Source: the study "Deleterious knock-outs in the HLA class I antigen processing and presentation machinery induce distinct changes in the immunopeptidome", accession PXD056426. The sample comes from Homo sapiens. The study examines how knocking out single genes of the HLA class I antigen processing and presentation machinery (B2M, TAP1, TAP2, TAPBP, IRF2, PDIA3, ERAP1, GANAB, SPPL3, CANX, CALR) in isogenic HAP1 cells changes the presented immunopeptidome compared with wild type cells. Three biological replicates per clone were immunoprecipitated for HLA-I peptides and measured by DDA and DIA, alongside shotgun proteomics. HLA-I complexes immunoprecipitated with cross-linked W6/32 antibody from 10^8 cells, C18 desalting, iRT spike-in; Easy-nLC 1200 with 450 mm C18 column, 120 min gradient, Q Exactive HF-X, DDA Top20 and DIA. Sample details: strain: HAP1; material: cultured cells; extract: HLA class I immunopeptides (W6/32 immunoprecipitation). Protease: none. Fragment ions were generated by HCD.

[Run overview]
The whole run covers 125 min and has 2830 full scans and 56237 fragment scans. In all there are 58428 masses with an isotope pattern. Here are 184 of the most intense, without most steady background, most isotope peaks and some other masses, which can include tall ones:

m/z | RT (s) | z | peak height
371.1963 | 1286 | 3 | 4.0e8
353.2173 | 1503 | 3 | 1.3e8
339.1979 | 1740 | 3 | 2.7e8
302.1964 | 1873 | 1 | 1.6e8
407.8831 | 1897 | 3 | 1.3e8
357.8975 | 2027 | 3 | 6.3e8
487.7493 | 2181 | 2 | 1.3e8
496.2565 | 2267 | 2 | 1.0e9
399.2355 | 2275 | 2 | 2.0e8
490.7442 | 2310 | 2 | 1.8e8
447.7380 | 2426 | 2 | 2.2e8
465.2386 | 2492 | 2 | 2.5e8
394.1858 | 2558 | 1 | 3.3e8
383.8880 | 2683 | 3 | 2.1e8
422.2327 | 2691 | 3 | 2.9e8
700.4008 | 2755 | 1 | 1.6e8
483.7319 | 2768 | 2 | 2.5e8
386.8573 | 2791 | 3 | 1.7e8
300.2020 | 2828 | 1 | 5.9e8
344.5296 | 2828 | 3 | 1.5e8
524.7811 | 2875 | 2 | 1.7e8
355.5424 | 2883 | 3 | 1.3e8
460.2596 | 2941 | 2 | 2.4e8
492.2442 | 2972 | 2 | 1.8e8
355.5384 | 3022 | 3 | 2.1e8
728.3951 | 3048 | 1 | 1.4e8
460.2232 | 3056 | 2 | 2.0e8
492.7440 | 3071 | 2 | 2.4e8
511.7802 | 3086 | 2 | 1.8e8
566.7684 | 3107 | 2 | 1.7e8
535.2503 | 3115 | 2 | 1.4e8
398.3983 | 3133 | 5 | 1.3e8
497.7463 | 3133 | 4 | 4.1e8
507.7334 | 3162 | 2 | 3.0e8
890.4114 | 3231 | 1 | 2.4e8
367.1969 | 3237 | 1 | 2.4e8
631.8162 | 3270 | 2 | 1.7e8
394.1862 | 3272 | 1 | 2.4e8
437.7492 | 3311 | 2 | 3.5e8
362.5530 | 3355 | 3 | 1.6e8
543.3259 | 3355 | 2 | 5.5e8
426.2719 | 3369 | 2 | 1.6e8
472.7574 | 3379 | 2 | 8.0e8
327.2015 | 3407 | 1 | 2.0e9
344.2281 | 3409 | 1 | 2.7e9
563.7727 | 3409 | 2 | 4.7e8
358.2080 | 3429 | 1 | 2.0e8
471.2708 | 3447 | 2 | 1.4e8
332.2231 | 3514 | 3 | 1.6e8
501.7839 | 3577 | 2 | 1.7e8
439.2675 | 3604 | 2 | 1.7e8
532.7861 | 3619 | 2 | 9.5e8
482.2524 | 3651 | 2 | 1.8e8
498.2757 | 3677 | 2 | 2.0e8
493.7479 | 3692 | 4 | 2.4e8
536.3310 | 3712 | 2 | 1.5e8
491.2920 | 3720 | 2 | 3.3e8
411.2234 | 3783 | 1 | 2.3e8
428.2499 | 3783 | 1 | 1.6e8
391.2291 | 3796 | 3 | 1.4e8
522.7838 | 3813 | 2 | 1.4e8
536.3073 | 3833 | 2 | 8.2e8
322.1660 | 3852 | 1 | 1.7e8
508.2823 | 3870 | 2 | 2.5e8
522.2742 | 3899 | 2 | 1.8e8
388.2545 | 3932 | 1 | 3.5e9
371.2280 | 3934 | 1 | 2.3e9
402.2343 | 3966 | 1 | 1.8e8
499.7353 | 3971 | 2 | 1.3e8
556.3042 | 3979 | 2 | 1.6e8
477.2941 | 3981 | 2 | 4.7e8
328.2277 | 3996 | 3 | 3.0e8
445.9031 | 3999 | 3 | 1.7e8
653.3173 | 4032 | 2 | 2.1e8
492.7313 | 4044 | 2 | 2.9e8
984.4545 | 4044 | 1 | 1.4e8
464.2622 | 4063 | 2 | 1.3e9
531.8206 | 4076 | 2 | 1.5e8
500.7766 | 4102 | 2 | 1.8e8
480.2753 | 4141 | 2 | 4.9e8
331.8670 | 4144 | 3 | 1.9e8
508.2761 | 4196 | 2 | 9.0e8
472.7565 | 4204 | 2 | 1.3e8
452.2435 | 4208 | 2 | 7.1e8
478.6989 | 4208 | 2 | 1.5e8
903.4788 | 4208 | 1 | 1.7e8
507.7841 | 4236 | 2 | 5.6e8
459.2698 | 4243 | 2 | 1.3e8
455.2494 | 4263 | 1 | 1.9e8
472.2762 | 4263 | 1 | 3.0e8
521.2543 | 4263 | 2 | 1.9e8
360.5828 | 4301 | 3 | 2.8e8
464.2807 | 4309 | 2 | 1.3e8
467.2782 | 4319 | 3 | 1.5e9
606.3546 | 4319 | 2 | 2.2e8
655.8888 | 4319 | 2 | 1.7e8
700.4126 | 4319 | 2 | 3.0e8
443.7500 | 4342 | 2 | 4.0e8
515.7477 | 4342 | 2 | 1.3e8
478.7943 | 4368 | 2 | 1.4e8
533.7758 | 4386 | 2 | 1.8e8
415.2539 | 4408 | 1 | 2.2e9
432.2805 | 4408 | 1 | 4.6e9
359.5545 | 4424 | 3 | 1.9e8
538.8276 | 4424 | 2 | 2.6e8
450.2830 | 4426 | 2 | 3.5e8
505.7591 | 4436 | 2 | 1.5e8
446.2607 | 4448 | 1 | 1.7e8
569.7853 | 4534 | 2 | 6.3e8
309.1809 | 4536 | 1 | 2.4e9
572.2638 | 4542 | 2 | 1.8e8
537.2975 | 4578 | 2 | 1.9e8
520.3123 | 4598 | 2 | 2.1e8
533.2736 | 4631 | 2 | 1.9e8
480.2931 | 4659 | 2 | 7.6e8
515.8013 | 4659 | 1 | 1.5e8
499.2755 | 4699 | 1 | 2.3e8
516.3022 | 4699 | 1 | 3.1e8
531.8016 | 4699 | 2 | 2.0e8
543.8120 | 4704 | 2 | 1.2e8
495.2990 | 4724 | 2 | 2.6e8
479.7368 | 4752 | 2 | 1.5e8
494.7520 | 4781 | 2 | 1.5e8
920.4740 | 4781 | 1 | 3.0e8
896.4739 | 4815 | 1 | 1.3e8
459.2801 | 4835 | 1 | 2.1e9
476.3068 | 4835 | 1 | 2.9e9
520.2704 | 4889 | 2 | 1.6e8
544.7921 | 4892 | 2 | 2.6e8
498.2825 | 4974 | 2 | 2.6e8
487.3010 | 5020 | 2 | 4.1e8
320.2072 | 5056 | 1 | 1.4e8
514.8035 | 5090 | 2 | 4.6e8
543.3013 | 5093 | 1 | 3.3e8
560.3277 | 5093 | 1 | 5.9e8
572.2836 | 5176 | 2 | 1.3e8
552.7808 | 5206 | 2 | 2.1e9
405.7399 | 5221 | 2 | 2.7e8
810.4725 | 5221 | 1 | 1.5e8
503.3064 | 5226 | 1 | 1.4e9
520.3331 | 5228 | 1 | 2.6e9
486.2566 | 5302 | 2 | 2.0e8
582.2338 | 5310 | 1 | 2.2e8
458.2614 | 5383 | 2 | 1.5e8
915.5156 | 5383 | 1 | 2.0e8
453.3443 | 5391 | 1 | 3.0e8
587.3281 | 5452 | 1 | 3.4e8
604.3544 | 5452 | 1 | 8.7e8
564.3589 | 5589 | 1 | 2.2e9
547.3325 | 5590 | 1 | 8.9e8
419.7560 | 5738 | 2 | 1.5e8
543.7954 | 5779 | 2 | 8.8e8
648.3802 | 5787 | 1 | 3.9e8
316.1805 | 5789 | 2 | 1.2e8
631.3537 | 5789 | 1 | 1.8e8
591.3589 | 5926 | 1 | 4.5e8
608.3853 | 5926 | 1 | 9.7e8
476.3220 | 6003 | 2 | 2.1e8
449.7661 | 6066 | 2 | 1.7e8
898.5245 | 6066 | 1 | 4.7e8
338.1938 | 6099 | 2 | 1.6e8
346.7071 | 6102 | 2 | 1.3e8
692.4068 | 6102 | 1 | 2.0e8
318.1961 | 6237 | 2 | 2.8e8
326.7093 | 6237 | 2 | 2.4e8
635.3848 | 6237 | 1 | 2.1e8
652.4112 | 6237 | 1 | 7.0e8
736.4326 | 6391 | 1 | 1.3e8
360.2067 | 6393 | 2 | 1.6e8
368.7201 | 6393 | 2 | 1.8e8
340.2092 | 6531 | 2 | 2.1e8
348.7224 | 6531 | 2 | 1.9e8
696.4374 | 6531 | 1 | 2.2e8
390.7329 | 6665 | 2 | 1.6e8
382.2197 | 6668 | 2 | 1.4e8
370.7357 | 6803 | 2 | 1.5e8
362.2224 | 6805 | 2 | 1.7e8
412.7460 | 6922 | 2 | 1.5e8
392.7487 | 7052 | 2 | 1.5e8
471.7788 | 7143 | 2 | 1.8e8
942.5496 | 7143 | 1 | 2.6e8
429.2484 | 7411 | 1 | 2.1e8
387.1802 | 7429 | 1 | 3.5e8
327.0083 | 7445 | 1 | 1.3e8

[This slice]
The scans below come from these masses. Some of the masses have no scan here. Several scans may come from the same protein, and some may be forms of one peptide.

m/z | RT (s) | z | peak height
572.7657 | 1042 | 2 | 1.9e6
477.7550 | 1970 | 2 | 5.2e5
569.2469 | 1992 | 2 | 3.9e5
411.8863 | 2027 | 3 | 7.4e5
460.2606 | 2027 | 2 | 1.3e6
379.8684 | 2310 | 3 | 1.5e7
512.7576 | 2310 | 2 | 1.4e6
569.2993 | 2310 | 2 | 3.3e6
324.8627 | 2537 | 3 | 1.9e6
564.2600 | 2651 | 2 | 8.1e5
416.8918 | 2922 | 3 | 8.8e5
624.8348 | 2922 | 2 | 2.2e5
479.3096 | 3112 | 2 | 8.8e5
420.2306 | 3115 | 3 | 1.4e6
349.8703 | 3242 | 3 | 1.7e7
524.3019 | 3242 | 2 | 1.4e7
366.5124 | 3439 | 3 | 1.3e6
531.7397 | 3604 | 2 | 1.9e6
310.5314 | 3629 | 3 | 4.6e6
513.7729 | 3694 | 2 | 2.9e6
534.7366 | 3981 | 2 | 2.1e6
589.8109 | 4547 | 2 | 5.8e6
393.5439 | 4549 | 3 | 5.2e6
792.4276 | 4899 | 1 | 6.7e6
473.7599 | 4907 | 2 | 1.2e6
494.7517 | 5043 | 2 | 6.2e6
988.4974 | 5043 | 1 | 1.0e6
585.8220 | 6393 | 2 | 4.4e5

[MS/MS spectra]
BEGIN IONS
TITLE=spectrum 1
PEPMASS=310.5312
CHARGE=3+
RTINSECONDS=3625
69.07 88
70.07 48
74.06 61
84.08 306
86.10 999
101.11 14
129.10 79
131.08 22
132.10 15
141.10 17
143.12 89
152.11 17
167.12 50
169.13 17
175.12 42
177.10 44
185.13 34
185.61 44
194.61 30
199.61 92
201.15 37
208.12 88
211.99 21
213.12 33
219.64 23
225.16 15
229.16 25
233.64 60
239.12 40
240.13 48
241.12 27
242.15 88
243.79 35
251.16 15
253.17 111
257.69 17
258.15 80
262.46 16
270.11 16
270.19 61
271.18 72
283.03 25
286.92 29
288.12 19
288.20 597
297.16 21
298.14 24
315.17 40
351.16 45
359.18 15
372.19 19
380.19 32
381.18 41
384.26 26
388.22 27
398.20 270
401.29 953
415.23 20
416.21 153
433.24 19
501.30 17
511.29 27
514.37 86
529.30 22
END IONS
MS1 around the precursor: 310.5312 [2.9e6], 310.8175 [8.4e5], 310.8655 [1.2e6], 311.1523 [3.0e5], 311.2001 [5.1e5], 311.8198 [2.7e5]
Peptide: EKGTLIRI
Match probability: 70%
Not ruled out: KEGTIIRL 20%
The fragments do not clearly separate these candidates.
Assigned peaks (best match): 74.06 = imm. T; 84.08 = imm. K-NH3; 86.10 = imm. L/I; 101.11 = imm. K; 132.10 = y1; 199.61 = b4-H2O++; 201.15 = y3++; 240.13 = b2-H2O; 241.12 = b2-NH3; 257.69 = y4++; 258.15 = b2; 270.19 = y2-H2O; 271.18 = y2-NH3; 288.20 = y2; 297.16 = b3-H2O; 298.14 = b3-NH3; 315.17 = b3; 384.26 = y3-NH3; 388.22 = a4; 398.20 = b4-H2O; 401.29 = y3; 416.21 = b4; 501.30 = a5; 511.29 = b5-H2O; 514.37 = y4; 529.30 = b5

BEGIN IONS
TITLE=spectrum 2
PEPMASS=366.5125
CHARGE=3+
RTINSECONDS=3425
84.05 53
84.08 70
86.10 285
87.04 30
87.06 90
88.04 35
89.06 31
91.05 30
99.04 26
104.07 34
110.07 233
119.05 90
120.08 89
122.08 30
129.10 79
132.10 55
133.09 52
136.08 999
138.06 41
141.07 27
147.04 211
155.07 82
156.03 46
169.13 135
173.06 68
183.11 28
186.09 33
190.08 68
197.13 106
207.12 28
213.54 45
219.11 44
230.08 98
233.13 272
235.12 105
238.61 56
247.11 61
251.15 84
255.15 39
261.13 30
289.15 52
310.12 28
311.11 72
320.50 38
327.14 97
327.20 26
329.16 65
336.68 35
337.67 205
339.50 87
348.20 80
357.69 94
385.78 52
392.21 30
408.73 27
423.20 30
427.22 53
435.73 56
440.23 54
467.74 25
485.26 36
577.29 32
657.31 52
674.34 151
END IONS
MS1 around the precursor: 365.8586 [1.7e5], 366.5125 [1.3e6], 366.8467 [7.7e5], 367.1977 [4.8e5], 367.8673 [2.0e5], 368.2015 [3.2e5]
Peptide: YM[Oxidation]LPHLHNG
Match probability: 99%
Source protein: Thioredoxin-like protein 4A (TXNL4A, P83876)
Assigned peaks: 86.10 = imm. L/I; 87.06 = imm. N; 110.07 = imm. H; 136.08 = imm. Y; 173.06 = y2-NH3; 190.08 = y2; 207.12 = internal-PH-CO; 233.13 = internal-M[Oxidation]L-CO; 235.12 = internal-PH; 247.11 = b2-CH4SO; 251.15 = internal-HL; 261.13 = internal-M[Oxidation]L; 289.15 = y5++; 310.12 = y3-NH3; 311.11 = b2; 327.14 = y3; 329.16 = y6-NH3++; 337.67 = y6++; 348.20 = internal-LPH; 423.20 = y4-NH3; 435.73 = y8-CH4SO++; 440.23 = y4; 467.74 = y8++; 485.26 = internal-PHLH; 577.29 = y5; 657.31 = y6-NH3; 674.34 = y6

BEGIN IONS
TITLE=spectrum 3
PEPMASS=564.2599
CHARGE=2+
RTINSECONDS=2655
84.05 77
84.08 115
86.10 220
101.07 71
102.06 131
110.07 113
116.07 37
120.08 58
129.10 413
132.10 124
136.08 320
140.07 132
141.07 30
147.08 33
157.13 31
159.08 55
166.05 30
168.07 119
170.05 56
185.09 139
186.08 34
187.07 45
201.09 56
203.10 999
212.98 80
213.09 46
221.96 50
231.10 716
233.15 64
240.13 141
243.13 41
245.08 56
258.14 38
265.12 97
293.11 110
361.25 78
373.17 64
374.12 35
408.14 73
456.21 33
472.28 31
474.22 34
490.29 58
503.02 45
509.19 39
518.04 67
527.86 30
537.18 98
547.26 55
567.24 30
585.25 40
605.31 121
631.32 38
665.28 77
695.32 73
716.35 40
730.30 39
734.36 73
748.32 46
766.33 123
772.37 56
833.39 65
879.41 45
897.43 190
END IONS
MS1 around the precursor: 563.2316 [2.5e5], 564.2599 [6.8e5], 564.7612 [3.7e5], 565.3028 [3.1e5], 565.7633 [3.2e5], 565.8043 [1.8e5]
Peptide: TEYEDEKTL
Match probability: 99%
Source protein: Angiogenic factor with G patch and FHA domains 1 (AGGF1, Q8N302)
Assigned peaks: 84.05 = imm. E-H2O; 84.08 = imm. K-NH3; 86.10 = imm. L/I; 102.06 = imm. E; 132.10 = y1; 136.08 = imm. Y; 203.10 = a2; 213.09 = b2-H2O; 231.10 = b2; 233.15 = y2; 240.13 = internal-EK-H2O; 245.08 = internal-ED; 258.14 = internal-EK; 265.12 = internal-EY-CO; 293.11 = internal-EY; 361.25 = y3; 373.17 = internal-DEK; 374.12 = internal-EDE; 408.14 = internal-YED; 472.28 = y4-H2O; 474.22 = internal-DEKT; 490.29 = y4; 537.18 = internal-EYED; 605.31 = y5; 716.35 = y6-H2O; 734.36 = y6; 879.41 = y7-H2O; 897.43 = y7

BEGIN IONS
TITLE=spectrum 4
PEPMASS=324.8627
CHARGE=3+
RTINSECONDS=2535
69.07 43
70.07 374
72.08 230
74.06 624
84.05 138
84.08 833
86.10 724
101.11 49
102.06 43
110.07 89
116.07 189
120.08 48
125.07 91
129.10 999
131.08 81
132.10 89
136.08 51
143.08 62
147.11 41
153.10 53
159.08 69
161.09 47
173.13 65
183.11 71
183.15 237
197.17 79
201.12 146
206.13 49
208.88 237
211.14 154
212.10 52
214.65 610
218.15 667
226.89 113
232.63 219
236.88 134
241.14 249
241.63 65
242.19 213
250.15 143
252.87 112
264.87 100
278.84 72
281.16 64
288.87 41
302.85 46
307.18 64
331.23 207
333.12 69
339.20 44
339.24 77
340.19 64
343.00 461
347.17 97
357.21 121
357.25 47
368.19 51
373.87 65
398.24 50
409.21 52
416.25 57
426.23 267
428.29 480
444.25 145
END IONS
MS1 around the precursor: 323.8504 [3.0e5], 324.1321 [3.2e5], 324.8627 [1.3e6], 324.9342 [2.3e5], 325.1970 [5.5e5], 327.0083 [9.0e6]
Peptide: KLDSTPLKA
Match probability: 99%
Source protein: Katanin p60 ATPase-containing subunit A1 (KATNA1, O75449)
Assigned peaks: 70.07 = imm. P; 74.06 = imm. T; 84.08 = imm. K-NH3; 86.10 = imm. L/I; 101.11 = a1; 201.12 = y2-NH3; 206.13 = y4-NH3++; 214.65 = y4++; 218.15 = y2; 242.19 = b2; 331.23 = y3; 339.20 = b3-H2O; 339.24 = internal-PLK; 340.19 = b3-NH3; 357.21 = b3; 416.25 = a4; 426.23 = b4-H2O; 428.29 = y4; 444.25 = b4

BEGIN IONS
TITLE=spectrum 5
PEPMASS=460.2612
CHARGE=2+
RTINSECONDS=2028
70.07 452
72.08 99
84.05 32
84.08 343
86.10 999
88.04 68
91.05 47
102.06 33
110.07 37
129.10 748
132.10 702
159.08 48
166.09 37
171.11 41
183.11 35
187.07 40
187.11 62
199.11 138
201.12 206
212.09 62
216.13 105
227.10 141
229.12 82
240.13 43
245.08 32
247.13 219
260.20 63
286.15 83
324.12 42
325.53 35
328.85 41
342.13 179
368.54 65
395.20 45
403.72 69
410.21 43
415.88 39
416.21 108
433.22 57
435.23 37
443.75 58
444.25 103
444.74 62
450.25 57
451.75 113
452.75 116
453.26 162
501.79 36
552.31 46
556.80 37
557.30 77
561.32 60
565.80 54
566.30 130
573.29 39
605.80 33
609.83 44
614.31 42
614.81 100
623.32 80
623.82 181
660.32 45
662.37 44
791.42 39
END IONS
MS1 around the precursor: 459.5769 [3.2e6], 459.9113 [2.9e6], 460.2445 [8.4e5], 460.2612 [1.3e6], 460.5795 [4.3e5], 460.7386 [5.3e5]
Peptide: KEDVTSKL
Match probability: 35%
Not ruled out: KSVEESKI 30%; KEDLSSKI 25%
The fragments do not clearly separate these candidates.
Source protein: Anillin (ANLN, Q9NQW6), if the peptide is right
Assigned peaks (best match): 72.08 = imm. V; 84.05 = imm. E-H2O; 84.08 = imm. K-NH3; 86.10 = imm. L/I; 88.04 = imm. D; 102.06 = imm. E; 132.10 = y1; 240.13 = b2-H2O; 260.20 = y2; 451.75 = precursor-NH3++; 573.29 = b5; 660.32 = b6; 662.37 = y6; 791.42 = y7

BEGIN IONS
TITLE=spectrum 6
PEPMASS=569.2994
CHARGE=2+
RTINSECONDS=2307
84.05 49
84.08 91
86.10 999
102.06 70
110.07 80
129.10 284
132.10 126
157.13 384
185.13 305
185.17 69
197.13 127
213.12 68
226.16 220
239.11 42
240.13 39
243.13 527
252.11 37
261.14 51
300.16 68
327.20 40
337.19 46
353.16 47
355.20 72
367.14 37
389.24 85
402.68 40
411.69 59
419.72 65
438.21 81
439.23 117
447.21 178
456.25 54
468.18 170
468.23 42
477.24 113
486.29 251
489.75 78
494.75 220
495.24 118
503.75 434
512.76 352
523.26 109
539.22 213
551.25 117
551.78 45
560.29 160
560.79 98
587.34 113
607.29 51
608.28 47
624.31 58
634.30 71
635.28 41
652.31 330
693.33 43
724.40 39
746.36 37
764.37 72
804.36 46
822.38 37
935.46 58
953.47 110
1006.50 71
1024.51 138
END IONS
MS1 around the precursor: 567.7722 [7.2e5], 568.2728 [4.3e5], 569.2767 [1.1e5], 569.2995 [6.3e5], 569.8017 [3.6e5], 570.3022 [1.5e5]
Peptide: IADNHTPKEL
Match probability: 99%
Source protein: Small ubiquitin-related modifier 1 (SUMO1, P63165)
Assigned peaks: 84.05 = imm. E-H2O; 84.08 = imm. K-NH3; 86.10 = imm. L/I; 102.06 = imm. E; 110.07 = imm. H; 132.10 = y1; 157.13 = a2; 185.13 = b2; 226.16 = internal-PK; 239.11 = internal-HT; 243.13 = y2-H2O; 252.11 = internal-NH; 261.14 = y2; 300.16 = b3; 327.20 = internal-TPK; 337.19 = internal-PKE-H2O; 353.16 = internal-NHT; 355.20 = internal-PKE; 367.14 = internal-DNH; 389.24 = y3; 419.72 = y7++; 439.23 = b8++; 456.25 = internal-TPKE; 468.18 = internal-DNHT; 468.23 = y8-H2O++; 477.24 = y8++; 486.29 = y4; 494.75 = b9-H2O++; 495.24 = b9-NH3++; 503.75 = b9++; 512.76 = y9++; 523.26 = a5; 551.25 = b5; 560.29 = precursor-H2O++; 560.79 = precursor-NH3++; 587.34 = y5; 624.31 = a6; 634.30 = b6-H2O; 635.28 = b6-NH3; 652.31 = b6; 724.40 = y6; 935.46 = y8-H2O; 953.47 = y8; 1006.50 = b9; 1024.51 = y9

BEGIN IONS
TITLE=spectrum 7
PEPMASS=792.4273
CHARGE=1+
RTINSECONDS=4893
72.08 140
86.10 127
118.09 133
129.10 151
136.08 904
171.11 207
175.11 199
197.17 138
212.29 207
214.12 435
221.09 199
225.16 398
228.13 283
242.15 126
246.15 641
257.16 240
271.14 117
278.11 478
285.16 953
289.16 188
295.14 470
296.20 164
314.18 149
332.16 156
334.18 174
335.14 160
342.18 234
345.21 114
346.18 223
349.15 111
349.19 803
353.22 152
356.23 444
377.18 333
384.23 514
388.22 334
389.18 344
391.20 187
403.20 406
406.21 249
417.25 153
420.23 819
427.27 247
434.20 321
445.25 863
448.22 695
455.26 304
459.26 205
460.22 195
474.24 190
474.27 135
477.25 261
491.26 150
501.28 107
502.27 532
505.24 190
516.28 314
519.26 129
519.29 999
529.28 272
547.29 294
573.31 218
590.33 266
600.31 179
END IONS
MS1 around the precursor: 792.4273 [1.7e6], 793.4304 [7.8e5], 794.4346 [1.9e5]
Peptide: GLYGGVAGV
Match probability: 99%
Source protein: LanC-like protein 3 (LANCL3, Q6ZV70)
Assigned peaks: 72.08 = imm. V; 86.10 = imm. L/I; 118.09 = y1; 136.08 = imm. Y; 171.11 = b2; 175.11 = y2; 214.12 = internal-GGV; 228.13 = y3-H2O; 246.15 = y3; 278.11 = internal-YGG; 285.16 = internal-GGVA; 334.18 = b3; 345.21 = y4; 377.18 = internal-YGGV; 391.20 = b4; 420.23 = a5; 448.22 = b5; 459.26 = y6; 519.29 = a6; 529.28 = b6-H2O; 547.29 = b6; 600.31 = b7-H2O

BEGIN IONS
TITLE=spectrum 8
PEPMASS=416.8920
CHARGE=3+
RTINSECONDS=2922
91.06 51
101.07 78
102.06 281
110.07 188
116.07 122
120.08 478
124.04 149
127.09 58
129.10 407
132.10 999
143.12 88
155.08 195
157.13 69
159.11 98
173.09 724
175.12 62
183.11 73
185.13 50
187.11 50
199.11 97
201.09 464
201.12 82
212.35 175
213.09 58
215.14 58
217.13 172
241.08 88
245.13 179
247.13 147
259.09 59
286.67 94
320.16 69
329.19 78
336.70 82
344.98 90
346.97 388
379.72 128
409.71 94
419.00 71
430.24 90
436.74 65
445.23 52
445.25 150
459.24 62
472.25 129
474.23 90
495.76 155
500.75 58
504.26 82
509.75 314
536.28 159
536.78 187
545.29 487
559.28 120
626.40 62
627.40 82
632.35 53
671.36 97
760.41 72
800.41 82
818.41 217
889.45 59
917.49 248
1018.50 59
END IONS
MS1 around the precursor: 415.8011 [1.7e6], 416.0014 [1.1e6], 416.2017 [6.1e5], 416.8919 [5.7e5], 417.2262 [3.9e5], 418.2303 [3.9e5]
Peptide: AEFRKQEEVL
Match probability: 99%
Source protein: Endoribonuclease Dicer (DICER1, Q9UPY3)
Assigned peaks: 101.07 = imm. Q; 102.06 = imm. E; 120.08 = imm. F; 132.10 = y1; 173.09 = a2; 201.09 = b2; 320.16 = a3; 445.23 = b7++; 504.26 = b4; 509.75 = b8++; 559.28 = b9++; 632.35 = b5; 760.41 = b6; 889.45 = b7; 1018.50 = b8

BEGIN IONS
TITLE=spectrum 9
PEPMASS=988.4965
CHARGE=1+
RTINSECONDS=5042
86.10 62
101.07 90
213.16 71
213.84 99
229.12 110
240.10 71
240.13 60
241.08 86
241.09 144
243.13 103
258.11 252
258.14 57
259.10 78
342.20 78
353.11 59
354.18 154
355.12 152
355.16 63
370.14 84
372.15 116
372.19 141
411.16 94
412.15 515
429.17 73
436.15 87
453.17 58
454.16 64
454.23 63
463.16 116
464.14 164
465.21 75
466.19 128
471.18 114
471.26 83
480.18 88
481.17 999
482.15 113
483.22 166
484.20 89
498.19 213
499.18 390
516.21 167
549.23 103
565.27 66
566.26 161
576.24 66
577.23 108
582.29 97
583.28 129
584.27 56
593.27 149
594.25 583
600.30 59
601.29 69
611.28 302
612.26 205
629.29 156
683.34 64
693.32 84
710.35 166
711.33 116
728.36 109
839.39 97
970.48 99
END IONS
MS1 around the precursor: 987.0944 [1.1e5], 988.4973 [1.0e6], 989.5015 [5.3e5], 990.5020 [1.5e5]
Peptide: QENGSLVEI
Match probability: 99%
Source protein: Large ribosomal subunit protein uL6 (RPL9, P32969)
Assigned peaks: 86.10 = imm. L/I; 101.07 = a1; 240.13 = internal-GSL-H2O; 241.09 = internal-NGS-H2O; 243.13 = y2-H2O; 258.11 = b2; 258.14 = internal-GSL; 259.10 = internal-NGS; 342.20 = y3-H2O; 372.15 = b3; 372.19 = internal-NGSL; 411.16 = b4-H2O; 412.15 = b4-NH3; 429.17 = b4; 498.19 = b5-H2O; 499.18 = b5-NH3; 516.21 = b5; 601.29 = a6; 611.28 = b6-H2O; 612.26 = b6-NH3; 629.29 = b6; 710.35 = b7-H2O; 711.33 = b7-NH3; 728.36 = b7; 839.39 = b8-H2O; 970.48 = precursor-H2O

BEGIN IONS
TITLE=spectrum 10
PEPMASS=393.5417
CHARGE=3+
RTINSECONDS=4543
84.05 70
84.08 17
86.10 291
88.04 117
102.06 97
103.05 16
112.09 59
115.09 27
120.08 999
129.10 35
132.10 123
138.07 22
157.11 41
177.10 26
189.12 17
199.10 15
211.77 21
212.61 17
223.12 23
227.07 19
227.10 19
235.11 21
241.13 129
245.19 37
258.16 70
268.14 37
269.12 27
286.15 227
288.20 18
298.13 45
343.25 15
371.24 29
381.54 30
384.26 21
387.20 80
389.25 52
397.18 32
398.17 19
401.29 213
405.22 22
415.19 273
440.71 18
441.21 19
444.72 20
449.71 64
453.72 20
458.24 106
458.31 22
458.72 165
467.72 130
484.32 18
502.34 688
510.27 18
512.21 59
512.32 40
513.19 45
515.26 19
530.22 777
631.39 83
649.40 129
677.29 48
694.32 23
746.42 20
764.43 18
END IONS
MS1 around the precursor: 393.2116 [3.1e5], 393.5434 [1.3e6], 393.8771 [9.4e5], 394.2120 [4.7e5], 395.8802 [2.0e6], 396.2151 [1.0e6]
Peptide: REEDFTRIL
Match probability: 90%
Source protein: T-complex protein 1 subunit gamma (CCT3, P49368)
Assigned peaks: 84.05 = imm. E-H2O; 86.10 = imm. L/I; 88.04 = imm. D; 102.06 = imm. E; 112.09 = imm. R-NH3; 120.08 = imm. F; 132.10 = y1; 199.10 = b3-H2O++; 245.19 = y2; 258.16 = a2; 268.14 = b2-H2O; 269.12 = b2-NH3; 286.15 = b2; 371.24 = internal-TRI; 384.26 = y3-NH3; 387.20 = a3; 397.18 = b3-H2O; 398.17 = b3-NH3; 401.29 = y3; 405.22 = internal-FTR; 415.19 = b3; 458.72 = b7-H2O++; 467.72 = b7++; 484.32 = y4-H2O; 502.34 = y4; 512.21 = b4-H2O; 513.19 = b4-NH3; 515.26 = b8-H2O++; 530.22 = b4; 631.39 = y5-H2O; 649.40 = y5; 677.29 = b5; 746.42 = y6-H2O; 764.43 = y6

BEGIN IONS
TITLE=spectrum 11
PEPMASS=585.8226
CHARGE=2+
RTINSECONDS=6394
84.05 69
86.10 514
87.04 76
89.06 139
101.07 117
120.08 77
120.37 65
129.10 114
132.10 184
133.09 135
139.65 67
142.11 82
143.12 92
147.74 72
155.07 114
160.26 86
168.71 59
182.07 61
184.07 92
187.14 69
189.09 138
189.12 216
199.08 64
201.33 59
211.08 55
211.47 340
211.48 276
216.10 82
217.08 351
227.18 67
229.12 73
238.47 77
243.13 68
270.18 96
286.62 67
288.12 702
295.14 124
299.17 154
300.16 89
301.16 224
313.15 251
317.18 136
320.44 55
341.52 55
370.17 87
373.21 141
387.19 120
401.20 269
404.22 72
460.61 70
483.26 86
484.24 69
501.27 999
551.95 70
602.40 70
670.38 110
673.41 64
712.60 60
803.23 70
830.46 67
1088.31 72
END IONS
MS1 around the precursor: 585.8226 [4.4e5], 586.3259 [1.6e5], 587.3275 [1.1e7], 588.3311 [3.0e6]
Peptide: SEALVGLPSQGL
Match probability: 99%
Source protein: Sodium-coupled neutral amino acid transporter 5 (SLC38A5, Q8WUX1)
Assigned peaks: 84.05 = imm. E-H2O; 86.10 = imm. L/I; 101.07 = imm. Q; 132.10 = y1; 189.09 = a2; 189.12 = y2; 216.10 = internal-SQ; 217.08 = b2; 270.18 = internal-LVG; 288.12 = b3; 295.14 = internal-PSQ-H2O; 299.17 = y3-H2O; 300.16 = y3-NH3; 313.15 = internal-PSQ; 317.18 = y3; 370.17 = internal-PSQG; 373.21 = a4; 387.19 = y4-NH3; 401.20 = b4; 404.22 = y4; 483.26 = y5-H2O; 484.24 = y5-NH3; 501.27 = y5; 670.38 = b7

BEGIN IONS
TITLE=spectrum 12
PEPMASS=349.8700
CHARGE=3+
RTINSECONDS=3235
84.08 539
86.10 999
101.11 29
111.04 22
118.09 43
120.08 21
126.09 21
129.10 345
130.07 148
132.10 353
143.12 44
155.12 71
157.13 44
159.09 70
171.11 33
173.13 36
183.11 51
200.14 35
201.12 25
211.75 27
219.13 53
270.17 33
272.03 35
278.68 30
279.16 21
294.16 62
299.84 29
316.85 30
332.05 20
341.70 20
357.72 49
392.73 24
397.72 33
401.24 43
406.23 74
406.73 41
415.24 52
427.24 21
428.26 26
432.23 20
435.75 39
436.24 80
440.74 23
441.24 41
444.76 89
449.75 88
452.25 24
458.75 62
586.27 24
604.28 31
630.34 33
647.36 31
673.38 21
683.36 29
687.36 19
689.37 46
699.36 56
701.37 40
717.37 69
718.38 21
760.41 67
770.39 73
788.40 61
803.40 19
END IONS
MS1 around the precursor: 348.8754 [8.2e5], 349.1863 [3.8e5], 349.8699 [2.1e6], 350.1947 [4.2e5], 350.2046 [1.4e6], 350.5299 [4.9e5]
Peptide: KAISRWSSL
Match probability: 98%
Source protein: T-complex protein 1 subunit gamma (CCT3, P49368)
Assigned peaks: 84.08 = imm. K-NH3; 86.10 = imm. L/I; 101.11 = a1; 132.10 = y1; 159.09 = imm. W; 183.11 = b2-NH3; 200.14 = b2; 201.12 = y2-H2O; 219.13 = y2; 270.17 = b5-NH3++; 278.68 = b5++; 406.23 = b7-H2O++; 406.73 = b7-NH3++; 415.24 = b7++; 428.26 = internal-AISR; 449.75 = b8-H2O++; 458.75 = b8++; 630.34 = y5-H2O; 717.37 = y6-H2O

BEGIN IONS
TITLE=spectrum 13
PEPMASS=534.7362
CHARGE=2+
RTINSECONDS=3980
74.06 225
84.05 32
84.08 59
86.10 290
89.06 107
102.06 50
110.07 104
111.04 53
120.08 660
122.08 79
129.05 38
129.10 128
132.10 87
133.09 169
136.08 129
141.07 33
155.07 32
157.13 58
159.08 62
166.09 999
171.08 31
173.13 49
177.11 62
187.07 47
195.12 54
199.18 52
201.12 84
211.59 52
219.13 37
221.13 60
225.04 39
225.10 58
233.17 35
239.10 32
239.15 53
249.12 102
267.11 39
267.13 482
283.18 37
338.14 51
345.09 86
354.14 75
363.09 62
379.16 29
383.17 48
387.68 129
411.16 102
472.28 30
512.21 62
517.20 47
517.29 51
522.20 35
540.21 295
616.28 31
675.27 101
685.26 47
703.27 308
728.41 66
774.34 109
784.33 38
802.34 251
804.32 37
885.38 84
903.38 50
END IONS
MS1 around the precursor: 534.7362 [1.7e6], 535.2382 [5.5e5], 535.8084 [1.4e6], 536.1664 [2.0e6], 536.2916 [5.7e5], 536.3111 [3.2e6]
Peptide: GESHEYVTF
Match probability: 99%
Source protein: Zinc finger protein Rlf (RLF, Q13129)
Assigned peaks: 74.06 = imm. T; 84.05 = imm. E-H2O; 102.06 = imm. E; 110.07 = imm. H; 120.08 = imm. F; 136.08 = imm. Y; 159.08 = a2; 166.09 = y1; 173.13 = internal-VT-CO; 187.07 = b2; 201.12 = internal-VT; 225.10 = internal-SH; 249.12 = y2-H2O; 267.11 = internal-HE; 267.13 = y2; 354.14 = internal-ESH; 383.17 = a4; 411.16 = b4; 512.21 = a5; 517.20 = internal-SHEY; 522.20 = b5-H2O; 540.21 = b5; 675.27 = a6; 685.26 = b6-H2O; 703.27 = b6; 774.34 = a7; 784.33 = b7-H2O; 802.34 = b7; 885.38 = b8-H2O; 903.38 = b8

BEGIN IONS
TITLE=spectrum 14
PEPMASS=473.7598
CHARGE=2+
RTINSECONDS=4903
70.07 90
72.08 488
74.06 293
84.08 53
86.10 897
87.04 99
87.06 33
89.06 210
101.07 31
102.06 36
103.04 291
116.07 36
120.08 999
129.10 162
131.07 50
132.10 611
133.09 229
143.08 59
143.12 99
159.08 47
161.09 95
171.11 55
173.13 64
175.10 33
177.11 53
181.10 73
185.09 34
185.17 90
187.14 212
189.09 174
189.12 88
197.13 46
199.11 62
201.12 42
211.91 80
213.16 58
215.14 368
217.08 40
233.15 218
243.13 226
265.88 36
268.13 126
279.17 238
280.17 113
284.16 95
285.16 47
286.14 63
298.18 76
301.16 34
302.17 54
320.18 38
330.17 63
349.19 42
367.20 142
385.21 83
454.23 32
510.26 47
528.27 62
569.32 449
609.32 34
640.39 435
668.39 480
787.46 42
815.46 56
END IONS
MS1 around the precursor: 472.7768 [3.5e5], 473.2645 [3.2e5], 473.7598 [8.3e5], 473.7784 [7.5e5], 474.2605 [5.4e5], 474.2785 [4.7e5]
Peptide: LESPTVSTL
Match probability: 99%
Source protein: Pyrroline-5-carboxylate reductase 2 (PYCR2, Q96C36)
Assigned peaks: 70.07 = imm. P; 72.08 = imm. V; 74.06 = imm. T; 86.10 = imm. L/I; 102.06 = imm. E; 132.10 = y1; 215.14 = a2; 233.15 = y2; 243.13 = b2; 268.13 = internal-SPT-H2O; 280.17 = internal-PTV-H2O; 286.14 = internal-SPT; 298.18 = internal-PTV; 302.17 = a3; 320.18 = y3; 330.17 = b3; 385.21 = internal-SPTV; 510.26 = b5-H2O; 528.27 = b5; 609.32 = b6-H2O

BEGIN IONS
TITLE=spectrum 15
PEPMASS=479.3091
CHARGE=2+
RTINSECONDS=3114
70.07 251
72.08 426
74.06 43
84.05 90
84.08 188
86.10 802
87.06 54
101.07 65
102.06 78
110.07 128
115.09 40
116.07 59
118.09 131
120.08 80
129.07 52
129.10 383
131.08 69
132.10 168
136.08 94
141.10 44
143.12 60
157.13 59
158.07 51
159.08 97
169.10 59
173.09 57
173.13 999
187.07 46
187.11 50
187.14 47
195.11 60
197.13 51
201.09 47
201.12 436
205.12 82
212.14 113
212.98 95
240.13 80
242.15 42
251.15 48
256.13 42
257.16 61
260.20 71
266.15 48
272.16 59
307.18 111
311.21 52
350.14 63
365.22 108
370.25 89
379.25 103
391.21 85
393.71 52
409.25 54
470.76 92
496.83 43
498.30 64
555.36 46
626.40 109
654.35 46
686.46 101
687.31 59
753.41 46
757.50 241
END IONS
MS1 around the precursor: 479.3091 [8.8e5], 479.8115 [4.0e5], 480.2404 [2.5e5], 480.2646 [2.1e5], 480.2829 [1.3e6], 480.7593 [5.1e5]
Peptide: SLAGKIQKL
Match probability: 60%
Not ruled out: TVAANKIKI 35%
The fragments do not clearly separate these candidates.
Source protein: Alpha-1,3-mannosyl-glycoprotein 4-beta-N-acetylglucosaminyltransferase B (MGAT4B, Q9UQ53), if the peptide is right
Assigned peaks (best match): 84.05 = imm. Q-NH3; 84.08 = imm. K-NH3; 86.10 = imm. L/I; 101.07 = imm. Q; 132.10 = y1; 173.13 = a2; 201.12 = b2; 242.15 = internal-LAG; 257.16 = internal-AGK; 260.20 = y2; 272.16 = b3; 370.25 = y3-H2O; 379.25 = y7++; 686.46 = y6; 757.50 = y7

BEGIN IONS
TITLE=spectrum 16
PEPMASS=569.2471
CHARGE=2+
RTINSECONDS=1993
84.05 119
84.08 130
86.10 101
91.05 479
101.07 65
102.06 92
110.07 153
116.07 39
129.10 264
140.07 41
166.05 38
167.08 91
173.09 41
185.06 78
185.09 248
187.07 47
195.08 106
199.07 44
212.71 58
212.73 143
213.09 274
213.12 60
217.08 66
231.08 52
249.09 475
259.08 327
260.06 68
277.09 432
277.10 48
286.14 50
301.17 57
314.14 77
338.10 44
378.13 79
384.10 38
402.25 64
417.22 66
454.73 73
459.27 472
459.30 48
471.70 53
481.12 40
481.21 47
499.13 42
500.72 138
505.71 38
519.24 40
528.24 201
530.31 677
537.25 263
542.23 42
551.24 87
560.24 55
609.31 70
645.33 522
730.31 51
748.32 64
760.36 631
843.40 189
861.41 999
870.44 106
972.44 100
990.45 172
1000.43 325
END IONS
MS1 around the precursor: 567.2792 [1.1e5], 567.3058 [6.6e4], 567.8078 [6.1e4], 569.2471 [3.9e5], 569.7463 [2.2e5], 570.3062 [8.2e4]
Peptide: M[Oxidation]ETDDAGNRL
Match probability: 99%
Source protein: Mediator of RNA polymerase II transcription subunit 31 (MED31, Q9Y3C7)
Assigned peaks: 84.05 = imm. E-H2O; 86.10 = imm. L/I; 102.06 = imm. E; 187.07 = internal-DA; 199.07 = internal-TD-H2O; 213.09 = b2-CH4SO; 217.08 = internal-TD; 249.09 = a2; 259.08 = b2-H2O; 277.09 = b2; 314.14 = b3-CH4SO; 378.13 = b3; 402.25 = y3; 459.27 = y4; 530.31 = y5; 537.25 = precursor-CH4SO++; 560.24 = precursor-H2O++; 645.33 = y6; 760.36 = y7; 843.40 = y8-H2O; 861.41 = y8; 972.44 = y9-H2O; 990.45 = y9

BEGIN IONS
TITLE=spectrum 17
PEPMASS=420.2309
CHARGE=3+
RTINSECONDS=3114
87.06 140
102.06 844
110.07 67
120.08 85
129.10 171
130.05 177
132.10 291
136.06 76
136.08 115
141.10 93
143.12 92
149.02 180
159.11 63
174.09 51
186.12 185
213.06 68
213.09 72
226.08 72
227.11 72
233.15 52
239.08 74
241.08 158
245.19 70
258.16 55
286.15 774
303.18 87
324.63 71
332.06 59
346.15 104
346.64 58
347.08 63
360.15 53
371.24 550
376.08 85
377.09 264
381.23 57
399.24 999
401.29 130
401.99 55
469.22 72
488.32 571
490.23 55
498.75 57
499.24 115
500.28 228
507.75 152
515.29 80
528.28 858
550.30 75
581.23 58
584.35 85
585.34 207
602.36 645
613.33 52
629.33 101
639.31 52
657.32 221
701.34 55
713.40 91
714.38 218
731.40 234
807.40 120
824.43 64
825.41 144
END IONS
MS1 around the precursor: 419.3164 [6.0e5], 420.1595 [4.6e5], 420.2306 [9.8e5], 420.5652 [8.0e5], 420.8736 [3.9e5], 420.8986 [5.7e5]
Peptide: REIEENSRLL
Match probability: 99%
Source protein: Pyridoxal-dependent decarboxylase domain-containing protein 1 (PDXDC1, Q6P996)
Assigned peaks: 87.06 = imm. N; 102.06 = imm. E; 132.10 = y1; 245.19 = y2; 258.16 = a2; 286.15 = b2; 371.24 = a3; 381.23 = b3-H2O; 399.24 = b3; 401.29 = y3; 488.32 = y4; 498.75 = b8-H2O++; 499.24 = b8-NH3++; 500.28 = a4; 507.75 = b8++; 528.28 = b4; 584.35 = y5-H2O; 585.34 = y5-NH3; 602.36 = y5; 629.33 = a5; 639.31 = b5-H2O; 657.32 = b5; 713.40 = y6-H2O; 714.38 = y6-NH3; 731.40 = y6

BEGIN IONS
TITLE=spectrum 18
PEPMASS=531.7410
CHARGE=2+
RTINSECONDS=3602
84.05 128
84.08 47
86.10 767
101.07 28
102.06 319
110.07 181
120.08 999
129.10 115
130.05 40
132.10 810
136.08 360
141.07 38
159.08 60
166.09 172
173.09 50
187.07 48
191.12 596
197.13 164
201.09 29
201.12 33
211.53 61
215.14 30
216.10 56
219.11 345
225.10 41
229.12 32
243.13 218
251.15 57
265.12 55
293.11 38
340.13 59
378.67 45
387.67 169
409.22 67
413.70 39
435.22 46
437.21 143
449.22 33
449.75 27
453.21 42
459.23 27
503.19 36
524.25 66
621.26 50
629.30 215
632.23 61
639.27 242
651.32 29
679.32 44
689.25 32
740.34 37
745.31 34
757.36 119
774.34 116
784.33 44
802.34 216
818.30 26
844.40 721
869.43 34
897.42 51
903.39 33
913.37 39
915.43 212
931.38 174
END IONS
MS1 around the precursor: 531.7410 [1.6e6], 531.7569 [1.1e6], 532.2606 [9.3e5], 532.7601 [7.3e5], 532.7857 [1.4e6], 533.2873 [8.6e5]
Peptide: GEIHSDYEI
Match probability: 99%
Source protein: Zinc finger protein Rlf (RLF, Q13129)
Assigned peaks: 84.05 = imm. E-H2O; 86.10 = imm. L/I; 102.06 = imm. E; 110.07 = imm. H; 132.10 = y1; 136.08 = imm. Y; 159.08 = a2; 187.07 = b2; 219.11 = b4++; 225.10 = internal-HS; 243.13 = y2-H2O; 251.15 = internal-IH; 265.12 = internal-YE-CO; 293.11 = internal-YE; 340.13 = internal-HSD; 409.22 = a4; 437.21 = b4; 453.21 = internal-IHSD; 503.19 = internal-HSDY; 524.25 = b5; 621.26 = b6-H2O; 639.27 = b6; 745.31 = y6-H2O; 774.34 = a7; 784.33 = b7-H2O; 802.34 = b7; 903.39 = a8; 913.37 = b8-H2O; 931.38 = b8
Further peaks fit a co-eluting peptide: FASQSRGYF (2+, m/z 531.75): 166.09 = y1; 629.30 = y5; 757.36 = y6; 844.40 = y7; 897.42 = b8; 915.43 = y8

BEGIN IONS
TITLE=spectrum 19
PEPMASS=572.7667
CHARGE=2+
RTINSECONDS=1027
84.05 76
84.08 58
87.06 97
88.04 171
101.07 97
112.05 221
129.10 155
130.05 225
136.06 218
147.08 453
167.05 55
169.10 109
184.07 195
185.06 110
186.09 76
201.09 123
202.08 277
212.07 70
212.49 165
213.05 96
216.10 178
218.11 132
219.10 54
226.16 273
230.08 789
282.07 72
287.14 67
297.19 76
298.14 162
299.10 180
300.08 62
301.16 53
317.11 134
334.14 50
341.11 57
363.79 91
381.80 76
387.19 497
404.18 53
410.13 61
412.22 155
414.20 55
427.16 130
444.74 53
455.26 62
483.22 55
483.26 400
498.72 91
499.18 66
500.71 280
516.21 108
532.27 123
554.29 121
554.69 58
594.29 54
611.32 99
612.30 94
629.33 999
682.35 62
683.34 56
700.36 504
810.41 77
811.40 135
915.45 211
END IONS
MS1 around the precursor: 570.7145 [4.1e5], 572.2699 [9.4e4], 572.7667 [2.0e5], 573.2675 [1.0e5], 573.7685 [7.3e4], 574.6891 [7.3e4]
Peptide: NDSQAPKADAQ
Match probability: 99%
Source protein: Immunoglobulin G-binding protein A (spa, P38507, Staphylococcus aureus), a common contaminant
Assigned peaks: 84.05 = imm. Q-NH3; 84.08 = imm. K-NH3; 87.06 = a1; 88.04 = imm. D; 101.07 = imm. Q; 130.05 = y1-NH3; 147.08 = y1; 169.10 = internal-AP; 201.09 = y2-NH3; 202.08 = a2; 212.07 = b2-H2O; 213.05 = b2-NH3; 216.10 = internal-SQ; 218.11 = y2; 226.16 = internal-PK; 230.08 = b2; 287.14 = internal-SQA; 297.19 = internal-APK; 299.10 = b3-H2O; 300.08 = b3-NH3; 317.11 = b3; 404.18 = y4; 412.22 = internal-PKAD; 427.16 = b4-H2O; 483.26 = internal-PKADA; 499.18 = b5-NH3; 516.21 = b5; 532.27 = y5; 611.32 = y6-H2O; 612.30 = y6-NH3; 629.33 = y6; 682.35 = y7-H2O; 683.34 = y7-NH3; 700.36 = y7; 810.41 = y8-H2O; 811.40 = y8-NH3; 915.45 = y9

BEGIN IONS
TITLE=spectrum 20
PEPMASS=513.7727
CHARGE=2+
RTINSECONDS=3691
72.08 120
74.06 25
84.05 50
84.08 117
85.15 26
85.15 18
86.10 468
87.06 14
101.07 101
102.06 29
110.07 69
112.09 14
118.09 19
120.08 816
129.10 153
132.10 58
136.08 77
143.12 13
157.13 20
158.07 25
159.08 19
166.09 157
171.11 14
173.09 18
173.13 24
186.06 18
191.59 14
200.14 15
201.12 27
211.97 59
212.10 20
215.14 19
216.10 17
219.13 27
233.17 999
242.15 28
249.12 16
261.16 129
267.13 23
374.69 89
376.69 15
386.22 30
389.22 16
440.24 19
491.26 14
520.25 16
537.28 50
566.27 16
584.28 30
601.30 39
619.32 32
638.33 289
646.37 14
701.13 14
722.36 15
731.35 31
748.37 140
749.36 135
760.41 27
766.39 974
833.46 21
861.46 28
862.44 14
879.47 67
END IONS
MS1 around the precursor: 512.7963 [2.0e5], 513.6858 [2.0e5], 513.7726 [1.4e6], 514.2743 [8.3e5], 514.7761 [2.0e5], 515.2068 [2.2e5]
Peptide: FIQTRGGTF
Match probability: 99%
Source protein: Disintegrin and metalloproteinase domain-containing protein 10 (ADAM10, O14672)
Assigned peaks: 74.06 = imm. T; 84.05 = imm. Q-NH3; 86.10 = imm. L/I; 101.07 = imm. Q; 112.09 = imm. R-NH3; 120.08 = imm. F; 159.08 = internal-GT; 166.09 = y1; 216.10 = internal-GGT; 233.17 = a2; 242.15 = internal-IQ; 249.12 = y2-H2O; 261.16 = b2; 267.13 = y2; 374.69 = y7-H2O++; 386.22 = internal-QTR; 389.22 = b3; 440.24 = y8++; 520.25 = y5-NH3; 537.28 = y5; 638.33 = y6; 646.37 = b5; 748.37 = y7-H2O; 749.36 = y7-NH3; 760.41 = b7; 766.39 = y7; 833.46 = a8; 861.46 = b8; 862.44 = y8-NH3; 879.47 = y8

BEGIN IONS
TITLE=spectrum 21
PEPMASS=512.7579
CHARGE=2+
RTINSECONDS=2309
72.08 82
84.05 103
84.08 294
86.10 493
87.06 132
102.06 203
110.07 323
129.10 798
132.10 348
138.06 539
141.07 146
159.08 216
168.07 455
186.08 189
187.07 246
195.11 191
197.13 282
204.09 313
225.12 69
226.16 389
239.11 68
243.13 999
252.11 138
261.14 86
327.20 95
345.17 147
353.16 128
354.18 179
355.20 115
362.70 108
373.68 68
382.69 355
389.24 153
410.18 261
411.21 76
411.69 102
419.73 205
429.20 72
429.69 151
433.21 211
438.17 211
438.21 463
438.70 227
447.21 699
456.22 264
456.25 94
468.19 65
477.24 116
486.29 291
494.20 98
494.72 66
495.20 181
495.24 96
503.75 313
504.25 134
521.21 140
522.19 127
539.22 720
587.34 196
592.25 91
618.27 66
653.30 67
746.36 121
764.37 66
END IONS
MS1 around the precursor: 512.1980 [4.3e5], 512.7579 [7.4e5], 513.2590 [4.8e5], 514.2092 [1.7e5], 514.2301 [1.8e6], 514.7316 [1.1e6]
Relative to scan 6, this peptide measures about 113.08 Da lighter. Shared peaks include scan 6's y1, y2, y3, y4, y5, y7++ and y8++. Moved by the same mass, divided by the ion's charge: scan 6's b3 to 187.07 (b2 here), b5 to 438.17 (b4 here), b6 to 539.22 (b5 here), b8++ to 382.69 (b7++ here), b9++ to 447.21 (b8++ here).
Peptide: ADNHTPKEL
Match probability: 99%
Source protein: Small ubiquitin-related modifier 1 (SUMO1, P63165)
Assigned peaks: 84.05 = imm. E-H2O; 84.08 = imm. K-NH3; 86.10 = imm. L/I; 87.06 = imm. N; 102.06 = imm. E; 110.07 = imm. H; 132.10 = y1; 159.08 = a2; 187.07 = b2; 226.16 = internal-PK; 239.11 = internal-HT; 243.13 = y2-H2O; 252.11 = internal-NH; 261.14 = y2; 327.20 = internal-TPK; 353.16 = internal-NHT; 355.20 = internal-PKE; 362.70 = y6++; 373.68 = b7-H2O++; 382.69 = b7++; 389.24 = y3; 410.18 = a4; 411.21 = y7-NH3++; 419.73 = y7++; 438.17 = b4; 438.21 = b8-H2O++; 438.70 = b8-NH3++; 447.21 = b8++; 456.25 = internal-TPKE; 468.19 = internal-DNHT; 477.24 = y8++; 486.29 = y4; 503.75 = precursor-H2O++; 504.25 = precursor-NH3++; 521.21 = b5-H2O; 522.19 = b5-NH3; 539.22 = b5; 587.34 = y5; 618.27 = b6-H2O; 746.36 = b7-H2O; 764.37 = b7

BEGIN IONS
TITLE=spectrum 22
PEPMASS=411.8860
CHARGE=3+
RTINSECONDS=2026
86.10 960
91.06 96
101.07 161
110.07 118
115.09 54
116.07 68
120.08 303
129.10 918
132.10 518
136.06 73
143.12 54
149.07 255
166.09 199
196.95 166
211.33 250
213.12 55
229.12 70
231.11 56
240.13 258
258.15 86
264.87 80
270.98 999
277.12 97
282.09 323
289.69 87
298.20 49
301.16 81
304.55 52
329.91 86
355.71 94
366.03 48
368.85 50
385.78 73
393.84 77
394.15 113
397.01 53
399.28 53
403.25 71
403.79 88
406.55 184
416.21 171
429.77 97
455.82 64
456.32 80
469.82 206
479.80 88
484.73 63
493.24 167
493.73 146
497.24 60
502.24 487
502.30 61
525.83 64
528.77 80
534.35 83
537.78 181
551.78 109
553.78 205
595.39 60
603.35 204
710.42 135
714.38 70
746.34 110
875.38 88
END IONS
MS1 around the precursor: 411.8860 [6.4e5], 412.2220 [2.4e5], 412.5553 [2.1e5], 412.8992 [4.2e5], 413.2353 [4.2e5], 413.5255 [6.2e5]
Peptide: KESASQTRDVL
Match probability: 99%
Source protein: Cytokine receptor-like factor 3 (CRLF3, Q8IUI8)
Assigned peaks: 86.10 = imm. L/I; 101.07 = imm. Q; 132.10 = y1; 240.13 = b2-H2O; 258.15 = b2; 416.21 = b4; 493.24 = b9-H2O++; 493.73 = b9-NH3++; 502.24 = b9++; 502.30 = y4; 551.78 = b10++; 603.35 = y5; 714.38 = y6-NH3

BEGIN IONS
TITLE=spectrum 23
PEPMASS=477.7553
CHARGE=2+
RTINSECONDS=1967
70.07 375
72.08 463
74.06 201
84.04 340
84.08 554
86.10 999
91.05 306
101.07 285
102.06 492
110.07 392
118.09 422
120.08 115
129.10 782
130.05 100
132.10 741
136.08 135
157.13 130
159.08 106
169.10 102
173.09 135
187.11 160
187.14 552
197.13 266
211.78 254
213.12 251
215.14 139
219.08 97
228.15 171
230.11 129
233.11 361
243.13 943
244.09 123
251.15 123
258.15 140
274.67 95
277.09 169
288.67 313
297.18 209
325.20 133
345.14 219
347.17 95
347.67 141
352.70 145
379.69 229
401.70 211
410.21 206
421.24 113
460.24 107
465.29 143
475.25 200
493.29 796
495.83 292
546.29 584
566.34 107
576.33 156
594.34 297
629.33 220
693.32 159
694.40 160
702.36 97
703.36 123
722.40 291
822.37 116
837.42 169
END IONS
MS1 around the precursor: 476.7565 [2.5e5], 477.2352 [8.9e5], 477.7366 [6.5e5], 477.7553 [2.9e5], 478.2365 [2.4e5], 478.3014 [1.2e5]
Peptide: RAPPATQDV
Match probability: 99%
Source protein: Zinc finger protein 628 (ZNF628, Q5EBL2)
Assigned peaks: 70.07 = imm. P; 72.08 = imm. V; 74.06 = imm. T; 84.04 = imm. Q-NH3; 101.07 = imm. Q; 118.09 = y1; 228.15 = b2; 233.11 = y2; 288.67 = b6-H2O++; 325.20 = b3; 345.14 = internal-TQD; 352.70 = b7-H2O++; 410.21 = b8-H2O++; 465.29 = a5; 493.29 = b5; 566.34 = a6; 576.33 = b6-H2O; 594.34 = b6; 694.40 = a7; 722.40 = b7; 837.42 = b8

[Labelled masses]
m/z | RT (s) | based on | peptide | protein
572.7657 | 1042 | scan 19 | NDSQAPKADAQ | spa of Staphylococcus aureus, a contaminant
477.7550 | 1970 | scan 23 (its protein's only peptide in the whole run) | RAPPATQDV | ZNF628 (rests on one peptide)
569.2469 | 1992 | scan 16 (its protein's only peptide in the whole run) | M[Oxidation]ETDDAGNRL | MED31 (rests on one peptide)
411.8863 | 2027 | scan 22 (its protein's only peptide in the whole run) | KESASQTRDVL | CRLF3 (rests on one peptide)
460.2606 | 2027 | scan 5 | KEDVTSKL (only a guess) | ANLN, if the peptide is right
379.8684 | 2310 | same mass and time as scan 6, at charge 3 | IADNHTPKEL | SUMO1
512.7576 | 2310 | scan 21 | ADNHTPKEL | SUMO1
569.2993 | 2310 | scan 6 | IADNHTPKEL | SUMO1
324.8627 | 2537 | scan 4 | KLDSTPLKA | KATNA1
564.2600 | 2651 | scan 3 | TEYEDEKTL | AGGF1
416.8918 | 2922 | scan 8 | AEFRKQEEVL | DICER1
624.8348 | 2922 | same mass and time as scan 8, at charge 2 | AEFRKQEEVL | DICER1
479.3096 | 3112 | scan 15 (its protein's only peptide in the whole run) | SLAGKIQKL (uncertain) | MGAT4B, if the peptide is right (rests on one peptide)
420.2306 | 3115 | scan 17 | REIEENSRLL | PDXDC1
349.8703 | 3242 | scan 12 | KAISRWSSL | CCT3
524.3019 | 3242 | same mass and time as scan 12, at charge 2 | KAISRWSSL | CCT3
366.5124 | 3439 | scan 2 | YM[Oxidation]LPHLHNG | TXNL4A
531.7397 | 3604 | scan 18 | GEIHSDYEI | RLF
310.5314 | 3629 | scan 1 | EKGTLIRI (uncertain) | -
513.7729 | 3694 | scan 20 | FIQTRGGTF | ADAM10
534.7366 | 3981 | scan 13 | GESHEYVTF | RLF
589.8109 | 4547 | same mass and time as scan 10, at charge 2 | REEDFTRIL | CCT3
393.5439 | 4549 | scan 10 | REEDFTRIL | CCT3
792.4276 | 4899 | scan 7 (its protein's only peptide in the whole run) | GLYGGVAGV | LANCL3 (rests on one peptide)
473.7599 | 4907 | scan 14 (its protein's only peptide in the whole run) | LESPTVSTL | PYCR2 (rests on one peptide)
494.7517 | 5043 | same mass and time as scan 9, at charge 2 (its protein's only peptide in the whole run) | QENGSLVEI | RPL9 (rests on one peptide)
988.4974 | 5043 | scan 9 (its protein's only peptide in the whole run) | QENGSLVEI | RPL9 (rests on one peptide)
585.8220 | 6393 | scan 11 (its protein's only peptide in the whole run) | SEALVGLPSQGL | SLC38A5 (rests on one peptide)

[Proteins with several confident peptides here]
- Scans 6 and 21: 2 peptides of Small ubiquitin-related modifier 1 (SUMO1, P63165). These scans cover residues 71-80 of its 101 residues.
- Scans 10 and 12: 2 peptides of T-complex protein 1 subunit gamma (CCT3, P49368). These scans cover residues 163-171 and 260-268 of its 545 residues.
- Scans 13 and 18: 2 peptides of Zinc finger protein Rlf (RLF, Q13129). These scans cover residues 649-657 and 1436-1444 of its 1914 residues.